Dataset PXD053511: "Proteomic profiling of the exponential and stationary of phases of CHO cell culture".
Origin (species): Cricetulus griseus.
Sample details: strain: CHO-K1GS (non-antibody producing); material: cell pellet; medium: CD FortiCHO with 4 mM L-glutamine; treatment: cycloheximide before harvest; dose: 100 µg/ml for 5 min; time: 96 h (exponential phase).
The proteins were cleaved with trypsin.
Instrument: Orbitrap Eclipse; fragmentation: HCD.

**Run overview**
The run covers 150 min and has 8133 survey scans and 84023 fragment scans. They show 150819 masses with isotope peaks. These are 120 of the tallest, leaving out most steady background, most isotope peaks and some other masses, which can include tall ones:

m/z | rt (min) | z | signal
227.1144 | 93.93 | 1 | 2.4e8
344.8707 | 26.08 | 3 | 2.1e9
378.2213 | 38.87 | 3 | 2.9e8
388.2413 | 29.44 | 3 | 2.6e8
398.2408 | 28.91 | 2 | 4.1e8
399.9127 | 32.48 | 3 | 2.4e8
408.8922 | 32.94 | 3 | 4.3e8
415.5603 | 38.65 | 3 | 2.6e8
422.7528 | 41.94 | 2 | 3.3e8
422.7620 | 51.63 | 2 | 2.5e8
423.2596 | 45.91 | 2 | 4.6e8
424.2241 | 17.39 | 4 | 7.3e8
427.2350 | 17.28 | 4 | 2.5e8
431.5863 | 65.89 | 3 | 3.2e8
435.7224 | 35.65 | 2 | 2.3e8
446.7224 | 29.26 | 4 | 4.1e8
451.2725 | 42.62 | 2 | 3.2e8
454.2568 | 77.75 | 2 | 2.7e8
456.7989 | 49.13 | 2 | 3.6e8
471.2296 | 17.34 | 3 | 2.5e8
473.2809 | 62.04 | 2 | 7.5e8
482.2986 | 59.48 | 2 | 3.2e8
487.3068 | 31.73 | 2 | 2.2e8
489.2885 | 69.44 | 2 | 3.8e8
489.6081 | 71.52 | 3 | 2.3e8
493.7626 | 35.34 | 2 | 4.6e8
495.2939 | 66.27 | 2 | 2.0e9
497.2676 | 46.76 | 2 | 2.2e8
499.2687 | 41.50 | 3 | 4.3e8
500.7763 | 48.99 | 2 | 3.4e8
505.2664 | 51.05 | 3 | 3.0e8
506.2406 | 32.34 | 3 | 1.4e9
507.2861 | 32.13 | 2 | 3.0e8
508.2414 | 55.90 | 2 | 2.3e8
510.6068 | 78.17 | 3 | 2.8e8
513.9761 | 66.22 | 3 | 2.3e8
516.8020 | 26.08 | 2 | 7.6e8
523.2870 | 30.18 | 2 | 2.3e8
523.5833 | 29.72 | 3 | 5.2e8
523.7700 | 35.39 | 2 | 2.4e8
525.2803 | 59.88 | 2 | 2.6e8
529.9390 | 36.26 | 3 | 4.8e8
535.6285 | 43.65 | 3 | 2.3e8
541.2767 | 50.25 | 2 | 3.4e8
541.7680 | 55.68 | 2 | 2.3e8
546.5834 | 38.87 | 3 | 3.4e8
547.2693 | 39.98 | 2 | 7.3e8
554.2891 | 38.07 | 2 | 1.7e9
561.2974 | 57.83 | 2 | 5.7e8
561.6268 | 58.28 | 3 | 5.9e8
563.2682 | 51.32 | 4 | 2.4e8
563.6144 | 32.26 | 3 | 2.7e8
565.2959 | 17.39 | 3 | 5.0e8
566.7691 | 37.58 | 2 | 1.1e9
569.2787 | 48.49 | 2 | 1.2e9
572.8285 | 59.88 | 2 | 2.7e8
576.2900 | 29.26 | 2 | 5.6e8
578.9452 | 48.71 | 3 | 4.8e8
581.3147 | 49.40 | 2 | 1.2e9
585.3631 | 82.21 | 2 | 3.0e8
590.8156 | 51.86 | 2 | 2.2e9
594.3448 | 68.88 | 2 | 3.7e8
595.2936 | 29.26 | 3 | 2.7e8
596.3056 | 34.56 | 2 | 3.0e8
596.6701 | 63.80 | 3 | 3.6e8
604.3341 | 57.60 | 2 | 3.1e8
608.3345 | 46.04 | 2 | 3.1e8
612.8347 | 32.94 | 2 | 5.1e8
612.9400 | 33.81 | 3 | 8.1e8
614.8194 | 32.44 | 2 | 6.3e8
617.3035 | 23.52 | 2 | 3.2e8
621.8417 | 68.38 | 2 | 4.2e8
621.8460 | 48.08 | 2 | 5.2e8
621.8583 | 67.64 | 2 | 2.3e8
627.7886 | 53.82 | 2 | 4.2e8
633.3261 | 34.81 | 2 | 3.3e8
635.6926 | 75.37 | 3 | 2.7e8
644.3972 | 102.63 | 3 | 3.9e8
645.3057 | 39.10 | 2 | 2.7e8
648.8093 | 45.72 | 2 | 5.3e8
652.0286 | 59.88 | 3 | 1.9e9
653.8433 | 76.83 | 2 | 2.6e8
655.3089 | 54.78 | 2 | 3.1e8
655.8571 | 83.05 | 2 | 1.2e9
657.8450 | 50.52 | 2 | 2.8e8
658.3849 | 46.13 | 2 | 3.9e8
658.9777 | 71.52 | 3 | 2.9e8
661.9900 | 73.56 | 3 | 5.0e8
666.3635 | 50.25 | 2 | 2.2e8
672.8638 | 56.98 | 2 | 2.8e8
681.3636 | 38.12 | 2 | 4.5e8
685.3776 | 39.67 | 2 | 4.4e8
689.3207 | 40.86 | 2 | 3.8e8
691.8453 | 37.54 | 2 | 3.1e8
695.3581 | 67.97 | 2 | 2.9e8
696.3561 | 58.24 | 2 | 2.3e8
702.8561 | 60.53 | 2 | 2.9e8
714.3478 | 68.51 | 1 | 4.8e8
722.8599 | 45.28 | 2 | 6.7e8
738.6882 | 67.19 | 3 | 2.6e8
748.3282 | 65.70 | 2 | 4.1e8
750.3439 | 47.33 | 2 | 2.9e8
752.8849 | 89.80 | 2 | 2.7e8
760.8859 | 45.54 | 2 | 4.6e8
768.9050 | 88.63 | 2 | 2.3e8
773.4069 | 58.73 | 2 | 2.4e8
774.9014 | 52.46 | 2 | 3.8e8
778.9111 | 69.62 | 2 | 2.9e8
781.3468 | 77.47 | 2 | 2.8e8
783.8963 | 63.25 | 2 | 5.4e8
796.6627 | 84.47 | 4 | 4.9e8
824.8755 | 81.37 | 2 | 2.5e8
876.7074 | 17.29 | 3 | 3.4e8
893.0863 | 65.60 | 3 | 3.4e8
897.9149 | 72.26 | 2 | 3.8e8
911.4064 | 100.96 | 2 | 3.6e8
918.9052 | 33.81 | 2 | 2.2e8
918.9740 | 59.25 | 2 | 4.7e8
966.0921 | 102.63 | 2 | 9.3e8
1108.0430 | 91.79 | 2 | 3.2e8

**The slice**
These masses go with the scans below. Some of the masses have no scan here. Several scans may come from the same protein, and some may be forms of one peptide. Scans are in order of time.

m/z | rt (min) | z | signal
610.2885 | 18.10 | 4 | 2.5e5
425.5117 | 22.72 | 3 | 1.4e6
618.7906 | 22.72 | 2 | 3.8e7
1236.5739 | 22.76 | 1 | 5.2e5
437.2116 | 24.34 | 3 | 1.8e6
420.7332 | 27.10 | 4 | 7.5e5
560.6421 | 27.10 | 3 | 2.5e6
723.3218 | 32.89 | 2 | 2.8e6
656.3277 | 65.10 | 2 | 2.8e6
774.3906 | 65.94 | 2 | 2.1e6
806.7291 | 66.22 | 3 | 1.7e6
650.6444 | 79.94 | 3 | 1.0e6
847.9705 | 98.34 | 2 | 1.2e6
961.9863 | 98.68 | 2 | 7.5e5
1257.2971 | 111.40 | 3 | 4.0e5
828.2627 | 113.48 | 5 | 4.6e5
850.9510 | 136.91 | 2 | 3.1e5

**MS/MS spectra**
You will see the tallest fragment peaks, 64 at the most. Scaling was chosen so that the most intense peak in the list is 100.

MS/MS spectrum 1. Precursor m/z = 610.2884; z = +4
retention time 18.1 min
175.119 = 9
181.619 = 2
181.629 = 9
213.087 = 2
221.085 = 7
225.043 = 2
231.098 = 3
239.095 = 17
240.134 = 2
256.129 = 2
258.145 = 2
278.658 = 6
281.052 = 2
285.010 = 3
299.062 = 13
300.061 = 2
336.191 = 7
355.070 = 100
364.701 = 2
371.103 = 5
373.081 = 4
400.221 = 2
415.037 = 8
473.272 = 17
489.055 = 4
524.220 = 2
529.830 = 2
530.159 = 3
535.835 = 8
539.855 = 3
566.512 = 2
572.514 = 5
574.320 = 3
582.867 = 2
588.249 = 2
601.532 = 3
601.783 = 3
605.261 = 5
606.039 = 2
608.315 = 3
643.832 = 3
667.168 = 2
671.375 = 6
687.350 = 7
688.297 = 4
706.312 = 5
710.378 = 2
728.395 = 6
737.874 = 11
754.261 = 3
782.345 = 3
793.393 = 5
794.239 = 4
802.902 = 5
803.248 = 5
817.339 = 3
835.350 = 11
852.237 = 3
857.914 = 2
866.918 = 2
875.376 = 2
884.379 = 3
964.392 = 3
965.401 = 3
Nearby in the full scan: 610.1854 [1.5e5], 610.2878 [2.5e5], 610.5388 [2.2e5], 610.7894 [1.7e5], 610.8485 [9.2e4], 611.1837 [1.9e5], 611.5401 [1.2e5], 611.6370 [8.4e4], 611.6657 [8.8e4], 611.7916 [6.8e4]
Matches: {"KMDTETEETSAKETEGPTPTQK": "99%"}
Peak identities: 473.272 [y4] | 574.320 [y5] | 671.375 [y6] | 336.191 [y6++] | 728.395 [y7] | 364.701 [y7++] | 608.315 [y11++] | 643.832 [y12++] | 687.350 [y13++] | 737.874 [y14++] | 866.918 [y16++] | 605.261 [b5] | 706.312 [b6] | 835.350 [b7] | 964.392 [b8] | 884.379 [b16++] | 258.145 [y2-NH3] | 278.658 [y5-H2O++] | 710.378 [y7-H2O] | 793.393 [y15-H2O++] | 857.914 [y16-H2O++] | 817.339 [b7-H2O] | 524.220 [b9-H2O++] | 782.345 [b14-H2O++] | 875.376 [b16-H2O++] | 256.129 [int GPT] | 965.401 [b8 iso1]

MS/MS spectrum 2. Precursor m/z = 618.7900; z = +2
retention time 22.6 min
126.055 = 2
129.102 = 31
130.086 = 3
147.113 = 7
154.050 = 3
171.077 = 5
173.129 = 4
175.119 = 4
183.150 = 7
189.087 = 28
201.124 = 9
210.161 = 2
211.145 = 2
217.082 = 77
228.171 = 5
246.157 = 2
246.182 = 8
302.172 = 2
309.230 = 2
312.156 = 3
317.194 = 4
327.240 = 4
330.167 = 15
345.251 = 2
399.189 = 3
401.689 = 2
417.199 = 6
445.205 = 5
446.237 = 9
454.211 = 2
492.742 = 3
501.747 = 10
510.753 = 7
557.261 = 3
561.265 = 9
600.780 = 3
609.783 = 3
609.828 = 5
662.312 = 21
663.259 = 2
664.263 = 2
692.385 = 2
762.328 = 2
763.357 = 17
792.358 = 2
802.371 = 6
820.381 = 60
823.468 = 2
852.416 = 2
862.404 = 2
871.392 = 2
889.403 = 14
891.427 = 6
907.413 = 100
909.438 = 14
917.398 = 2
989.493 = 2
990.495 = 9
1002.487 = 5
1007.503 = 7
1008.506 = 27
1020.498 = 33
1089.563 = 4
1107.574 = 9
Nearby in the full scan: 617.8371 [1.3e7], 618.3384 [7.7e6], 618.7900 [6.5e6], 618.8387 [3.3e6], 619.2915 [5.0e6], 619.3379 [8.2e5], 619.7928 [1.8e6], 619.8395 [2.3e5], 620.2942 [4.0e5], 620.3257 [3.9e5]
Matches: {"SELSGTTDEAAR": "99%"}
Peak identities: 175.119 [y1] | 246.157 [y2] | 317.194 [y3] | 446.237 [y4] | 561.265 [y5] | 662.312 [y6] | 763.357 [y7] | 820.381 [y8] | 907.413 [y9] | 454.211 [y9++] | 1020.498 [y10] | 510.753 [y10++] | 217.082 [b2] | 330.167 [b3] | 417.199 [b4] | 802.371 [y8-H2O] | 401.689 [y8-H2O++] | 889.403 [y9-H2O] | 445.205 [y9-H2O++] | 1002.487 [y10-H2O] | 501.747 [y10-H2O++] | 312.156 [b3-H2O] | 399.189 [b4-H2O] | 557.261 [b6-H2O] | 189.087 [a2] | 302.172 [a3] | 609.783 [precursor-H2O++] | 173.129 [int LS-CO] | 201.124 [int LS]
Apparently also in the isolation window: KVVGC[Carbamidomethyl]SC[Carbamidomethyl]VVVK (2+, m/z 617.84): 147.113 [y1] | 228.171 [b2] | 246.182 [y2] | 327.240 [b3] | 345.251 [y3] | 989.493 [b9] | 1007.503 [y9]

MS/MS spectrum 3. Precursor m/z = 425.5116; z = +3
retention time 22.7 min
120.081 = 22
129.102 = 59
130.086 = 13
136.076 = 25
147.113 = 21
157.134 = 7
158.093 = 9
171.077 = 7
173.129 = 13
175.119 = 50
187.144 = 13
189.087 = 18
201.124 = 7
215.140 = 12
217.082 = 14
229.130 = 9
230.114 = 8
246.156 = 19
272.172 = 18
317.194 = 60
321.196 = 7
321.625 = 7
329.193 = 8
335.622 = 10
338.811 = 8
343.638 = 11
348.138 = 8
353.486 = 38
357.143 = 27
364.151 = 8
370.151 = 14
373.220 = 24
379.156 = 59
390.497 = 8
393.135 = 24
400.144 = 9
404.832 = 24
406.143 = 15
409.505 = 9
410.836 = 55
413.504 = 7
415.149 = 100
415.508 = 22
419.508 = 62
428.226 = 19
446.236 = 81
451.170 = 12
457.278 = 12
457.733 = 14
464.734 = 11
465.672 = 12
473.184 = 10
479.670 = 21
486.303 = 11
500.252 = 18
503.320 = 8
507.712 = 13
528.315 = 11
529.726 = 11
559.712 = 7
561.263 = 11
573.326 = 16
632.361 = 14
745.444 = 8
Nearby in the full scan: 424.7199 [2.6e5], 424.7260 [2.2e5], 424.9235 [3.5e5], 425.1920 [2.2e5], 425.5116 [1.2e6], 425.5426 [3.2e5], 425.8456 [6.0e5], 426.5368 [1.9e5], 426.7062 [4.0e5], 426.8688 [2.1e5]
Compared with scan 2, this peptide measures about 37.95 Da heavier. Recurring here: that scan's b2, y1, y2, y3 and y4. Moved by the same mass, divided by the ion's charge: scan 2's y9++ to 473.184, y10++ to 529.726.
Matches: {"SELSGTTDEAAR with a calcium ion in place of two protons (+37.947 Da) (unlocalised)": "90%"}
Peak identities: 175.119 [y1] | 246.156 [y2] | 317.194 [y3] | 446.236 [y4] | 473.184 [y9++] | 529.726 [y10++] | 353.486 [y10+++] | 217.082 [b2] | 158.093 [y1-NH3] | 229.130 [y2-NH3] | 428.226 [y4-H2O] | 189.087 [a2] | 419.508 [precursor-H2O+++]

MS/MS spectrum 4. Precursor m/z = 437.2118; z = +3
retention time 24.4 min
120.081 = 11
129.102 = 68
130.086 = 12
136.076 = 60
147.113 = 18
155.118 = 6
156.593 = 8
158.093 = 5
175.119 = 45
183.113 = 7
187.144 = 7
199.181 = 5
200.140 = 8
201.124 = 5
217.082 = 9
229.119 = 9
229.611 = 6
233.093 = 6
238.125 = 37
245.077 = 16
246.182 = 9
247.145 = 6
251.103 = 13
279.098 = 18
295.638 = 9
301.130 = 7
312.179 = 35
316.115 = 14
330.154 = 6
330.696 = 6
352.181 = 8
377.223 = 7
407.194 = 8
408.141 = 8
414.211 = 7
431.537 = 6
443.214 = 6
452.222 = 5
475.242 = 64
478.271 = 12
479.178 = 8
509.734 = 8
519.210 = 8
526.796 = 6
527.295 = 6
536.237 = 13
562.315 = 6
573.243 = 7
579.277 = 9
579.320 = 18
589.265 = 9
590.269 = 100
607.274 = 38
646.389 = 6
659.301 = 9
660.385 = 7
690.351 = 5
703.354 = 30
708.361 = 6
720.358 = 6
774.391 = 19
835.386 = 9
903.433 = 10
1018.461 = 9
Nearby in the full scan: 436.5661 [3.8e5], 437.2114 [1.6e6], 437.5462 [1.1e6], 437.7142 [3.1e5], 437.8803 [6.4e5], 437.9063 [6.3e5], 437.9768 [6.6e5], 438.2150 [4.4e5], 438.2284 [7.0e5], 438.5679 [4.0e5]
Matches: {"KYDEALDYHR": "99%"}
Peak identities: 175.119 [y1] | 312.179 [y2] | 156.593 [y2++] | 475.242 [y3] | 238.125 [y3++] | 590.269 [y4] | 295.638 [y4++] | 703.354 [y5] | 352.181 [y5++] | 774.391 [y6] | 903.433 [y7] | 452.222 [y7++] | 1018.461 [y8] | 509.734 [y8++] | 407.194 [b3] | 536.237 [b4] | 607.274 [b5] | 720.358 [b6] | 835.386 [b7] | 158.093 [y1-NH3] | 229.611 [y3-NH3++] | 573.243 [y4-NH3] | 443.214 [y7-H2O++] | 519.210 [b4-NH3] | 589.265 [b5-H2O] | 579.277 [a5] | 431.537 [precursor-NH3+++] | 201.124 [int LD-CO] | 217.082 [int DE-CO] | 229.119 [int LD] | 245.077 [int DE] | 251.103 [int YD-CO] | 279.098 [int YD] | 301.130 [int YH] | 316.115 [int DEA] | 408.141 [int YDE] | 479.178 [int YDEA] | 136.076 [immonium Y]

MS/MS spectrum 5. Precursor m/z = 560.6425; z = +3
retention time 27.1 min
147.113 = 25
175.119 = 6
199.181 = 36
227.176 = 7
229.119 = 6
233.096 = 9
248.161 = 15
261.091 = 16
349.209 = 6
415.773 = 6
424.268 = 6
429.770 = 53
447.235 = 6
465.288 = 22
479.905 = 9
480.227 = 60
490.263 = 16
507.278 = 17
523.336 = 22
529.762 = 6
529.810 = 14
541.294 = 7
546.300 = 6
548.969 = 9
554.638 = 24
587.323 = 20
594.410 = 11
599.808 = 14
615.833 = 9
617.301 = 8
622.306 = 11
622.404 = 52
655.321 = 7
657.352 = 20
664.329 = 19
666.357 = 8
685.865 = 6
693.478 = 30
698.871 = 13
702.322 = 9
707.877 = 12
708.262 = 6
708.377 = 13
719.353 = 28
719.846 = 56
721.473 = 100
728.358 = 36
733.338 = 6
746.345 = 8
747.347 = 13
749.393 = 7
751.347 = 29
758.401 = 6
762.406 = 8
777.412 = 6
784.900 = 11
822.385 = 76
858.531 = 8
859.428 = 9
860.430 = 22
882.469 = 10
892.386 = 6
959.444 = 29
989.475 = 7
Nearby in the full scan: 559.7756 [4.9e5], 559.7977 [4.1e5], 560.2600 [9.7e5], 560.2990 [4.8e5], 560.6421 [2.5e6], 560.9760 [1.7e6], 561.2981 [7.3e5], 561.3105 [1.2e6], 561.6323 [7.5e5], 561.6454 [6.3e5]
Matches: {"RPGLVVVHAEDGTTTK": "99%"}
Peak identities: 147.113 [y1] | 248.161 [y2] | 349.209 [y3] | 507.278 [y5] | 622.306 [y6] | 751.347 [y7] | 822.385 [y8] | 959.444 [y9] | 480.227 [y9++] | 529.762 [y10++] | 762.406 [y15++] | 424.268 [b4] | 523.336 [b5] | 622.404 [b6] | 721.473 [b7] | 858.531 [b8] | 429.770 [b8++] | 465.288 [b9++] | 529.810 [b10++] | 587.323 [b11++] | 615.833 [b12++] | 666.357 [b13++] | 733.338 [y7-H2O] | 657.352 [b13-H2O++] | 707.877 [b14-H2O++] | 758.401 [b15-H2O++] | 594.410 [a6] | 693.478 [a7] | 554.638 [precursor-H2O+++] | 708.377 [b14-H2O++ iso1]

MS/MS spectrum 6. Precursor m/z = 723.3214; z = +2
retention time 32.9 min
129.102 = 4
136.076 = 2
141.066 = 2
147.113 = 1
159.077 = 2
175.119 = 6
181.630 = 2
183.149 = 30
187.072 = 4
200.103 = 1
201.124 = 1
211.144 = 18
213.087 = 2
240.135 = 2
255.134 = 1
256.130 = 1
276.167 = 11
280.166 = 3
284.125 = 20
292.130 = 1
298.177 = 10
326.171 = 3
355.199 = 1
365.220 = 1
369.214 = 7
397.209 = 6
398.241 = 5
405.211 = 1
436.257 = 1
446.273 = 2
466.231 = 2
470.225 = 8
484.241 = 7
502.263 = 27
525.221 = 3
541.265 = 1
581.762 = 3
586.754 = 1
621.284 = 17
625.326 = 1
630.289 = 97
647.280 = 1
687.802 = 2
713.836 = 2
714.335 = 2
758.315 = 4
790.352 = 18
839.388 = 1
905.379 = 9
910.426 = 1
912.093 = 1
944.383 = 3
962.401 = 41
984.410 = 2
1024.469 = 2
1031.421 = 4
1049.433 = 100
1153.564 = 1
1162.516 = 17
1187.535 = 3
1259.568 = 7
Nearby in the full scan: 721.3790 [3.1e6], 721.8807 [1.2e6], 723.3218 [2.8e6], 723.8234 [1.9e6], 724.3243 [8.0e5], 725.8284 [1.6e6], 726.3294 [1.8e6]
Matches: {"ADPLSGDC[Carbamidomethyl]QPETR": "99%"}
Peak identities: 175.119 [y1] | 276.167 [y2] | 405.211 [y3] | 502.263 [y4] | 790.352 [y6] | 905.379 [y7] | 962.401 [y8] | 1049.433 [y9] | 525.221 [y9++] | 1162.516 [y10] | 581.762 [y10++] | 1259.568 [y11] | 630.289 [y11++] | 687.802 [y12++] | 187.072 [b2] | 284.125 [b3] | 397.209 [b4] | 484.241 [b5] | 541.265 [b6] | 944.383 [b9] | 1031.421 [y9-H2O] | 621.284 [y11-H2O++] | 466.231 [b5-H2O] | 159.077 [a2] | 256.130 [a3] | 369.214 [a4] | 183.149 [int PL-CO] | 201.124 [int LS] | 211.144 [int PL] | 213.087 [int DP] | 280.166 [int PLS-H2O] | 298.177 [int PLS] | 326.171 [int DPL] | 355.199 [int PLSG] | 470.225 [int PLSGD]
Apparently also in the isolation window: EKYNADYDLSAR (2+, m/z 722.84): 446.273 [y4] | 839.388 [y7] | 910.426 [y8] | 1024.469 [y9] | 1187.535 [y10]

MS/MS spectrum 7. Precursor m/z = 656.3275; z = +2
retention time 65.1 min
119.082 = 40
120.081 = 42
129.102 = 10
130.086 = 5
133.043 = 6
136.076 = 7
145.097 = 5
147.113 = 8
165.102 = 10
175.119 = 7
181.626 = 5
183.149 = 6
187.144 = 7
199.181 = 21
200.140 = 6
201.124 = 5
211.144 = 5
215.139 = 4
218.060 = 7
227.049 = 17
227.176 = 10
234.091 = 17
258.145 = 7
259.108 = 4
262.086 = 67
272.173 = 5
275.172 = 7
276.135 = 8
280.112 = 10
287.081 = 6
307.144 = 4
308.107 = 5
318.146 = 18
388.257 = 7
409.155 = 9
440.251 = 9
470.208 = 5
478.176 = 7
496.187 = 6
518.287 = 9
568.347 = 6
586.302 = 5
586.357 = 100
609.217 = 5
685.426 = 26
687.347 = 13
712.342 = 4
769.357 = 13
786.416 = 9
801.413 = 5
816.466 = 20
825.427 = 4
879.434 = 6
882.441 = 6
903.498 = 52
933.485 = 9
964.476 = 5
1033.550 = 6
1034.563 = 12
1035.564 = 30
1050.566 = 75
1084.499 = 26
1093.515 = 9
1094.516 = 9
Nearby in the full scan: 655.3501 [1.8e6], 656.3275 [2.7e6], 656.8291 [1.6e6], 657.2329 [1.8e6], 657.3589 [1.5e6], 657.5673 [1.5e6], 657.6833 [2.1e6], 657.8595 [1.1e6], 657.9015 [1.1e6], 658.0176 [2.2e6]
Matches: {"TC[Carbamidomethyl]FSMVPTLQK": "99%"}
Peak identities: 147.113 [y1] | 275.172 [y2] | 388.257 [y3] | 586.357 [y5] | 685.426 [y6] | 816.466 [y7] | 903.498 [y8] | 1050.566 [y9] | 262.086 [b2] | 409.155 [b3] | 496.187 [b4] | 129.102 [y1-H2O] | 130.086 [y1-NH3] | 258.145 [y2-NH3] | 568.347 [y5-H2O] | 1033.550 [y9-NH3] | 478.176 [b4-H2O] | 609.217 [b5-H2O] | 234.091 [a2] | 187.144 [int TL-CO] | 215.139 [int TL] | 280.112 [int C[Carbamidomethyl]F-CO] | 308.107 [int C[Carbamidomethyl]F] | 440.251 [int PTLQ] | 120.081 [immonium F] | 133.043 [immonium C(cam)]

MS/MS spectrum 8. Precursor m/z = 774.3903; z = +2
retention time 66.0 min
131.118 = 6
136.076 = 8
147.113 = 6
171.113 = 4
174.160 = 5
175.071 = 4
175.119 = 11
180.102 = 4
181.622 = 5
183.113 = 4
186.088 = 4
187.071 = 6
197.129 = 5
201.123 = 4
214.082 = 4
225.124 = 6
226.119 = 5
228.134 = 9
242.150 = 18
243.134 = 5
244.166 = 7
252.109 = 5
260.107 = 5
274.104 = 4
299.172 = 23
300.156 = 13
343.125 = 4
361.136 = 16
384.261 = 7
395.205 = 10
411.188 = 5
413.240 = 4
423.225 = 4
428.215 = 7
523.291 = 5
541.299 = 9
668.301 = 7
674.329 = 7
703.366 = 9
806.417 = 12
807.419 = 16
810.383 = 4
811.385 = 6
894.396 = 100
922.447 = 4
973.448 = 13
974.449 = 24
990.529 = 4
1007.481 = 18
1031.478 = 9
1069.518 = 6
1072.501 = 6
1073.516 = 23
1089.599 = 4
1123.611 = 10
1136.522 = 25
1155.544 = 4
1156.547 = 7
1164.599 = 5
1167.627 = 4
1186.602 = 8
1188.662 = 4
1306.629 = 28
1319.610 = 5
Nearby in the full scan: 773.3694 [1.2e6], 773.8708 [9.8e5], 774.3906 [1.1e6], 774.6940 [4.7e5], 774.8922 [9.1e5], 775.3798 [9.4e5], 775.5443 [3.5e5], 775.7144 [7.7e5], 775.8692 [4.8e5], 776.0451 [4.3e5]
Matches: {"LQGIEIPEGTDYGR": "99%"}
Peak identities: 175.119 [y1] | 395.205 [y3] | 668.301 [y6] | 894.396 [y8] | 1007.481 [y9] | 1136.522 [y10] | 1306.629 [y12] | 242.150 [b2] | 299.172 [b3] | 541.299 [b5] | 225.124 [b2-NH3] | 523.291 [b5-H2O] | 171.113 [int GI] | 186.088 [int QG] | 187.071 [int EG] | 243.134 [int IE] | 274.104 [int GTD] | 300.156 [int GIE] | 413.240 [int GIEI] | 428.215 [int QGIE] | 136.076 [immonium Y]

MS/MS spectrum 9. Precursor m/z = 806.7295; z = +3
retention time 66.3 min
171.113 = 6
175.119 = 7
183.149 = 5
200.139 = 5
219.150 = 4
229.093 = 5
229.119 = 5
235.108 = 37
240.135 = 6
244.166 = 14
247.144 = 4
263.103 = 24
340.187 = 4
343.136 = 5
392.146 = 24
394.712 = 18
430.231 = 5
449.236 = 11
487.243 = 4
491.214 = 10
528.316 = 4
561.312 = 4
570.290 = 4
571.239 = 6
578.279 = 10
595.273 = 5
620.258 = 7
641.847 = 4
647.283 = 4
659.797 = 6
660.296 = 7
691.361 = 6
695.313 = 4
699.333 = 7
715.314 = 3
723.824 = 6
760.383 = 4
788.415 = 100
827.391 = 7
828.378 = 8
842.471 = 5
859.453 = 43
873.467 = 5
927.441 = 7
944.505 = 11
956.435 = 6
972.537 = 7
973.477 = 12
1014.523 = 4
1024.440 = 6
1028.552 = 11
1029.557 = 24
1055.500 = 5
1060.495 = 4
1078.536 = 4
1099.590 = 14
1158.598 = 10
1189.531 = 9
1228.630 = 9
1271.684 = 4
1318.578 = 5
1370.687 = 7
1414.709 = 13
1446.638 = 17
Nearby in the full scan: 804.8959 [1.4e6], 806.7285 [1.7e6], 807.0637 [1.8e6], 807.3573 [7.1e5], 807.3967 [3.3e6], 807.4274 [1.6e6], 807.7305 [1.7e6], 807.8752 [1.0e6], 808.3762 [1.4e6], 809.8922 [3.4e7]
Matches: {"DFEVEKPNTEEAGLAPLENSTK": "99%"}
Peak identities: 449.236 [y4] | 578.279 [y5] | 691.361 [y6] | 788.415 [y7] | 394.712 [y7++] | 859.453 [y8] | 430.231 [y8++] | 972.537 [y9] | 1029.557 [y10] | 1078.536 [y20++] | 263.103 [b2] | 392.146 [b3] | 491.214 [b4] | 620.258 [b5] | 1060.495 [b9] | 1189.531 [b10] | 595.273 [b10++] | 1318.578 [b11] | 659.797 [b11++] | 695.313 [b12++] | 1446.638 [b13] | 723.824 [b13++] | 827.391 [b7-H2O] | 828.378 [b7-NH3] | 715.314 [b13-NH3++] | 235.108 [a2] | 171.113 [int GL] | 229.119 [int EV] | 340.187 [int PLE] | 571.239 [int PNTEE] | 660.296 [b11++ iso1]
Apparently also in the isolation window: NNNIDVAIENIEQK (2+, m/z 807.41): 229.093 [b2] | 343.136 [b3] | 760.383 [y6] | 873.467 [y7] | 944.505 [y8] | 1158.598 [y10] | 1271.684 [y11]

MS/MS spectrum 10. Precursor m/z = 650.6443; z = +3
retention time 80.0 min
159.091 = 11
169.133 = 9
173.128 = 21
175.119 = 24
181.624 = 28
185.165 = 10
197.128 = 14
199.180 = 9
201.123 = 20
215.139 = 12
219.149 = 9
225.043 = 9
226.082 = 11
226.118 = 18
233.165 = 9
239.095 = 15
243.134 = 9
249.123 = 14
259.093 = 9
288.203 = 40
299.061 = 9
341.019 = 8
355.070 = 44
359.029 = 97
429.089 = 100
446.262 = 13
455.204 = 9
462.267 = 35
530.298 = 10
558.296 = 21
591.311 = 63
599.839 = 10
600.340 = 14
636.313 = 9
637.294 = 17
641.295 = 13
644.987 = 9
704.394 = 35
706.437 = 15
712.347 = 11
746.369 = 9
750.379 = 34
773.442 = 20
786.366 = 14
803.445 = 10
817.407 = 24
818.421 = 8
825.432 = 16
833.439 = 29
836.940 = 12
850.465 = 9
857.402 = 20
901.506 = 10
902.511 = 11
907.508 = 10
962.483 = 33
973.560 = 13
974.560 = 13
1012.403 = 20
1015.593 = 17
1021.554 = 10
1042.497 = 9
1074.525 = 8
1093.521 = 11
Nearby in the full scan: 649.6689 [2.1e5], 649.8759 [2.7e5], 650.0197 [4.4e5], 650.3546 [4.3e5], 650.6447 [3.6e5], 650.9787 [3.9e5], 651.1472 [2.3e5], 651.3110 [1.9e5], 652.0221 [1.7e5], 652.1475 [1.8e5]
Matches: {"LADAQSEAAMEEIESTVR": "90%"}
Peak identities: 175.119 [y1] | 462.267 [y4] | 591.311 [y5] | 704.394 [y6] | 833.439 [y7] | 962.483 [y8] | 1093.521 [y9] | 786.366 [b8] | 857.402 [b9]
Apparently also in the isolation window: AEEGHLIPQSLDLVGLEK (3+, m/z 650.02): 446.262 [y4] | 637.294 [b6] | 750.379 [b7] | 773.442 [y7] | 973.560 [y9]

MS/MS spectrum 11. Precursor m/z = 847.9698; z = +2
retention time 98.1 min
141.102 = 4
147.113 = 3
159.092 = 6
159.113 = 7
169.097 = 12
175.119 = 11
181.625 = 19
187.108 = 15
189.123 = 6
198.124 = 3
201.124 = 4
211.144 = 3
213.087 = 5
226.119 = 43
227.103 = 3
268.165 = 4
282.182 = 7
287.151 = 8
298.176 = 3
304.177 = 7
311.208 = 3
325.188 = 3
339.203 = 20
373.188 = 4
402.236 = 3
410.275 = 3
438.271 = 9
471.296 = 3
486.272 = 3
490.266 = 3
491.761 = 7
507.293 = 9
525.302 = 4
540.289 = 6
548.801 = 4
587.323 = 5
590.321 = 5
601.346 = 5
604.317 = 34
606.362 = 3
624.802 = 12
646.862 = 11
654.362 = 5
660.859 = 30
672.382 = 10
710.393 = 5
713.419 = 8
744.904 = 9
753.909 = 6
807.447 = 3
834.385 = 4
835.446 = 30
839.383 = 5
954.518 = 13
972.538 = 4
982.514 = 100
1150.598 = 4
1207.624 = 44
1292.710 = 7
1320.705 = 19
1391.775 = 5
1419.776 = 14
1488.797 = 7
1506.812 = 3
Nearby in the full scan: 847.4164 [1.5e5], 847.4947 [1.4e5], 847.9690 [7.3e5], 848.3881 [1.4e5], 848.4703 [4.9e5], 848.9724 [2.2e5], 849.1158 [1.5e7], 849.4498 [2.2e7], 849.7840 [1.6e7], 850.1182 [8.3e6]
Matches: {"FRPSIAYFPQIVSVA": "99%"}
Peak identities: 189.123 [y2] | 713.419 [y7] | 304.177 [b2] | 601.346 [b5] | 672.382 [b6] | 835.446 [b7] | 982.514 [b8] | 491.761 [b8++] | 540.289 [b9++] | 1207.624 [b10] | 604.317 [b10++] | 1320.705 [b11] | 660.859 [b11++] | 1419.776 [b12] | 710.393 [b12++] | 1506.812 [b13] | 753.909 [b13++] | 287.151 [b2-NH3] | 1488.797 [b13-H2O] | 744.904 [b13-H2O++] | 807.447 [a7] | 954.518 [a8] | 1292.710 [a11] | 159.113 [int VS-CO] | 169.097 [int VS-H2O] | 187.108 [int VS] | 198.124 [int PQ-CO] | 201.124 [int SI] | 226.119 [int PQ] | 298.176 [int PSI] | 339.203 [int PQI] | 373.188 [int FPQ] | 438.271 [int PQIV] | 486.272 [int FPQI] | 525.302 [int PQIVS]

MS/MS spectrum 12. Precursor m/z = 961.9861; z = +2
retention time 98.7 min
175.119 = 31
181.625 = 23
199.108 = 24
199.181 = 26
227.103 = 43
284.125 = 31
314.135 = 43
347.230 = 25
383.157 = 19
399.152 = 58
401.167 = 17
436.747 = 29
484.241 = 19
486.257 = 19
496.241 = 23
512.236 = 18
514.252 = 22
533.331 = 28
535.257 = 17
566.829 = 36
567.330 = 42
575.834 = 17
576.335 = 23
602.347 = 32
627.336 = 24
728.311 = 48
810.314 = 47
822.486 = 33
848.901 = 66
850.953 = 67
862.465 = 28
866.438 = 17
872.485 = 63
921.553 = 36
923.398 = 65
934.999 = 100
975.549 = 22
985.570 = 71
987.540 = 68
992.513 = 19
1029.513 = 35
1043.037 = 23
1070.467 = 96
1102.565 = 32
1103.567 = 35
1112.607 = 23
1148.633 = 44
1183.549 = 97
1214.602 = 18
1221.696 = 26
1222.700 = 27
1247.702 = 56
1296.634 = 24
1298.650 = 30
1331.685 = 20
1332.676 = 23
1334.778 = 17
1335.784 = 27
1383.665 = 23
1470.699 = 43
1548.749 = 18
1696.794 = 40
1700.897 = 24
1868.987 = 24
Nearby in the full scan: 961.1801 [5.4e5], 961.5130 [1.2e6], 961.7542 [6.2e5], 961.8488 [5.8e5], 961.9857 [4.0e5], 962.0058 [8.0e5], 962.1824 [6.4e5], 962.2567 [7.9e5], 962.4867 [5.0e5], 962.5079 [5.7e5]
Matches: {"ILPESSILFLC[Carbamidomethyl]DMQEK": "99%"}
Peak identities: 535.257 [y4] | 810.314 [y6] | 923.398 [y7] | 1070.467 [y8] | 1183.549 [y9] | 1296.634 [y10] | 1383.665 [y11] | 1470.699 [y12] | 1696.794 [y14] | 848.901 [y14++] | 627.336 [b6] | 199.181 [a2] | 314.135 [int PES] | 401.167 [int PESS] | 514.252 [int PESSI]
Apparently also in the isolation window: RPLIDQVVQTALSETQDPEEVSVTVK (3+, m/z 961.18): 347.230 [y3] | 533.331 [y5] | 822.486 [b7] | 921.553 [b8] | 987.540 [y9] | 1102.565 [y10] | 1221.696 [b11] | 1334.778 [b12]

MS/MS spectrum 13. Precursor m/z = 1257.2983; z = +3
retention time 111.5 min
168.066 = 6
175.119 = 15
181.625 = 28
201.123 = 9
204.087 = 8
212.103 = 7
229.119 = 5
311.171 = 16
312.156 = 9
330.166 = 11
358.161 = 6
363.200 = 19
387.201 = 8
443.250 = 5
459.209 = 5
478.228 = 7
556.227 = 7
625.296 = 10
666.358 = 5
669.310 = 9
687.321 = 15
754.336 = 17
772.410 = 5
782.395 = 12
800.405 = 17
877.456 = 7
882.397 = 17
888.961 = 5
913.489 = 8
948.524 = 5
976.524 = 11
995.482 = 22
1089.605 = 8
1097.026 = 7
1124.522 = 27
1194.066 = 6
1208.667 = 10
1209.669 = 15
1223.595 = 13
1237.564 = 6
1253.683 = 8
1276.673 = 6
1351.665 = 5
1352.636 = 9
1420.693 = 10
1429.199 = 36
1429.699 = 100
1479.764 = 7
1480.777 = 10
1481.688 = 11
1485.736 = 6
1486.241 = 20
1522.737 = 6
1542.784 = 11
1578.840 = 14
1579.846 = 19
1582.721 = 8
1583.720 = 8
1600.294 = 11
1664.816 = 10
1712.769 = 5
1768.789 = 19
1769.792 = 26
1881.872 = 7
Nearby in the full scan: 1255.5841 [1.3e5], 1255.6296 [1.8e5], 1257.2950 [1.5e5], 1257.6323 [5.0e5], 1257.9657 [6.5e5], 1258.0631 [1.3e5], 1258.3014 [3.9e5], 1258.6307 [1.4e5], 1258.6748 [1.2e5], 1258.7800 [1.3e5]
Matches: {"LSELEDLLPSRPEVPNVIGETEEVELQEFDSTR": "99%"}
Peak identities: 175.119 [y1] | 363.200 [y3] | 478.228 [y4] | 625.296 [y5] | 754.336 [y6] | 882.397 [y7] | 995.482 [y8] | 1124.522 [y9] | 1223.595 [y10] | 1352.636 [y11] | 1481.688 [y12] | 1582.721 [y13] | 1768.789 [y15] | 1881.872 [y16] | 1429.199 [y25++] | 1485.736 [y26++] | 201.123 [b2] | 330.166 [b3] | 443.250 [b4] | 687.321 [b6] | 800.405 [b7] | 913.489 [b8] | 1253.683 [b11] | 1479.764 [b13] | 1578.840 [b14] | 1420.693 [y25-NH3++] | 312.156 [b3-H2O] | 669.310 [b6-H2O] | 782.395 [b7-H2O] | 772.410 [a7] | 212.103 [int PN] | 229.119 [int DL] | 311.171 [int VPN] | 358.161 [int LED] | 459.209 [int SELE] | 666.358 [int PSRPEV] | 1429.699 [y25++ iso1] | 1480.777 [b13 iso1] | 1486.241 [y26++ iso1] | 1579.846 [b14 iso1] | 1583.720 [y13 iso1] | 1769.792 [y15 iso1]

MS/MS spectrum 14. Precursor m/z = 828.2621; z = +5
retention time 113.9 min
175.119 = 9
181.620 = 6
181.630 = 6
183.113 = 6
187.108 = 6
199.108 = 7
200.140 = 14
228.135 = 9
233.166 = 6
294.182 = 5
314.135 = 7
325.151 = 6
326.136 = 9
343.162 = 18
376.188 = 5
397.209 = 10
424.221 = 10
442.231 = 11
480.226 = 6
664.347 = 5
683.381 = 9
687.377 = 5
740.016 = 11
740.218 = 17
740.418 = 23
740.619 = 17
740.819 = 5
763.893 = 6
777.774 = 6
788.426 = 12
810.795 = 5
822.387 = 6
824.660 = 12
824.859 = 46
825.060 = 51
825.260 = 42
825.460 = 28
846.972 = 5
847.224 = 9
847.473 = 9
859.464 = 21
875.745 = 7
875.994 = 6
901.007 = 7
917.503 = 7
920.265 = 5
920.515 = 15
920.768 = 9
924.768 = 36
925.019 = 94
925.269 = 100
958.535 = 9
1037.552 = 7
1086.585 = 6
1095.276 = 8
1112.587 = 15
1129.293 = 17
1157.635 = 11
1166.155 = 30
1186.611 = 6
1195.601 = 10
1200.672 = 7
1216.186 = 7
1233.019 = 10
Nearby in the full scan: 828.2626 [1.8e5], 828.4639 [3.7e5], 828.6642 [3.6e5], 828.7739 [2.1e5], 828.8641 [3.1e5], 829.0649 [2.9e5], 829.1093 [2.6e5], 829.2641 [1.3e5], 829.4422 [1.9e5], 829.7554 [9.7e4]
Matches: {"QVDVPTLTGAFGILASHVPTLQVLRPGLVVVHAEDGTTTK": "60%"}
Peak identities: 822.387 [y8] | 480.226 [y9++] | 1166.155 [y22++] | 777.774 [y22+++] | 810.795 [y23+++] | 1095.276 [y32+++] | 228.135 [b2] | 343.162 [b3] | 442.231 [b4] | 1186.611 [b12] | 1157.635 [y22-NH3++] | 325.151 [b3-H2O] | 326.136 [b3-NH3] | 424.221 [b4-H2O] | 200.140 [a2] | 824.660 [precursor-H2O^5] | 824.859 [precursor-NH3^5] | 825.060 [precursor-NH3^5 iso1] | 825.260 [precursor-NH3^5 iso2] | 825.460 [precursor-NH3^5 iso3]

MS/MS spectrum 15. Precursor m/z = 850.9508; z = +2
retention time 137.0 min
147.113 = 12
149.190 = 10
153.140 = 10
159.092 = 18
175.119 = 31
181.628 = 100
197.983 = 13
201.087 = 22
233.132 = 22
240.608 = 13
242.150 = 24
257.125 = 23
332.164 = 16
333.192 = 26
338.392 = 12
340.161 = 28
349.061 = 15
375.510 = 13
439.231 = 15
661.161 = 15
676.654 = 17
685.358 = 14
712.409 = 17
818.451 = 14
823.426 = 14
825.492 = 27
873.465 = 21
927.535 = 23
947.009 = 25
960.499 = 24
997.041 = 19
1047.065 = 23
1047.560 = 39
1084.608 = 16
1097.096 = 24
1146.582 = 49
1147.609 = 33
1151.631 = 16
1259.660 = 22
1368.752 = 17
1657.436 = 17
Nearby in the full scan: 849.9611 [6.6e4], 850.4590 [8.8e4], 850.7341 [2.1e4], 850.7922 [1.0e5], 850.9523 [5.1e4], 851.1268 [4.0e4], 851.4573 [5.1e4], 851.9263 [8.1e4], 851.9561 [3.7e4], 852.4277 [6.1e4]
Matches: {"AEIQIC[Carbamidomethyl]IEANEALVK": "90%"}
Peak identities: 147.113 [y1] | 873.465 [y8] | 1146.582 [y10] | 1259.660 [y11] | 201.087 [b2] | 685.358 [y12-H2O++]

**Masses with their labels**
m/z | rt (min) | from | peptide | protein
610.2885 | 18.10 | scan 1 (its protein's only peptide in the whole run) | KMDTETEETSAKETEGPTPTQK | Sde2 (rests on one peptide)
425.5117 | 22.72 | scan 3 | SELSGTTDEAAR with a calcium ion in place of two protons (+37.947 Da) (unlocalised) | ATP synthase F(1) complex subunit delta, mitochondrial (A0A061I2Y3)
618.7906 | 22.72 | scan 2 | SELSGTTDEAAR | ATP synthase F(1) complex subunit delta, mitochondrial (A0A061I2Y3)
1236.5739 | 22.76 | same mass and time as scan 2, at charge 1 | SELSGTTDEAAR | ATP synthase F(1) complex subunit delta, mitochondrial (A0A061I2Y3)
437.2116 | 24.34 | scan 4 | KYDEALDYHR | Cdc16
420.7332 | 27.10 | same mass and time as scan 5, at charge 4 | RPGLVVVHAEDGTTTK | ATP synthase F(1) complex subunit delta, mitochondrial (A0A061I2Y3)
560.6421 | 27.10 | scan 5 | RPGLVVVHAEDGTTTK | ATP synthase F(1) complex subunit delta, mitochondrial (A0A061I2Y3)
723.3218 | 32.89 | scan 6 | ADPLSGDC[Carbamidomethyl]QPETR | Hgsnat
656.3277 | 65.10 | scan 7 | TC[Carbamidomethyl]FSMVPTLQK | Isochorismatase domain-containing protein 2A isoform X2 (A0A9J7K9I8)
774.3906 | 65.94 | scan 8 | LQGIEIPEGTDYGR | Hscb
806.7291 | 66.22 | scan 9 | DFEVEKPNTEEAGLAPLENSTK | Cdc16
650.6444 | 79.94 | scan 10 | LADAQSEAAMEEIESTVR | Hscb
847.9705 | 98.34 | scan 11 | FRPSIAYFPQIVSVA | Isochorismatase domain-containing protein 2A isoform X2 (A0A9J7K9I8)
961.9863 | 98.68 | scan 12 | ILPESSILFLC[Carbamidomethyl]DMQEK | Isochorismatase domain-containing protein 2A isoform X2 (A0A9J7K9I8)
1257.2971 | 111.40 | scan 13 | LSELEDLLPSRPEVPNVIGETEEVELQEFDSTR | Dnaja2
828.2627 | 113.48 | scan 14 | QVDVPTLTGAFGILASHVPTLQVLRPGLVVVHAEDGTTTK (uncertain) | ATP synthase F(1) complex subunit delta, mitochondrial (A0A061I2Y3), if the peptide is right
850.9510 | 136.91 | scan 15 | AEIQIC[Carbamidomethyl]IEANEALVK | ATP synthase F(1) complex subunit delta, mitochondrial (A0A061I2Y3)

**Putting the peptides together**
- Scans 2, 3, 5 and 15: 3 peptides of ATP synthase F(1) complex subunit delta, mitochondrial (H671_5g15054, A0A061I2Y3). These scans cover residues 120-135 and 178-204 of its 207 residues. Scan 14 may belong here too.
- Scans 4 and 9: 2 peptides of CDC16 cell division cycle 16 (Cdc16, A0A8C2LKW1). These scans cover residues 460-469 and 567-588 of its 620 residues.
- Scans 7, 11 and 12: 3 peptides of Isochorismatase domain-containing protein 2A isoform X2 (LOC100767490, A0A9J7K9I8). These scans cover residues 31-61 and 103-113 of its 229 residues.
- Scans 8 and 10: 2 peptides of Iron-sulfur cluster co-chaperone protein HscB (Hscb, G3HCC2). These scans cover residues 143-156 and 171-188 of its 234 residues.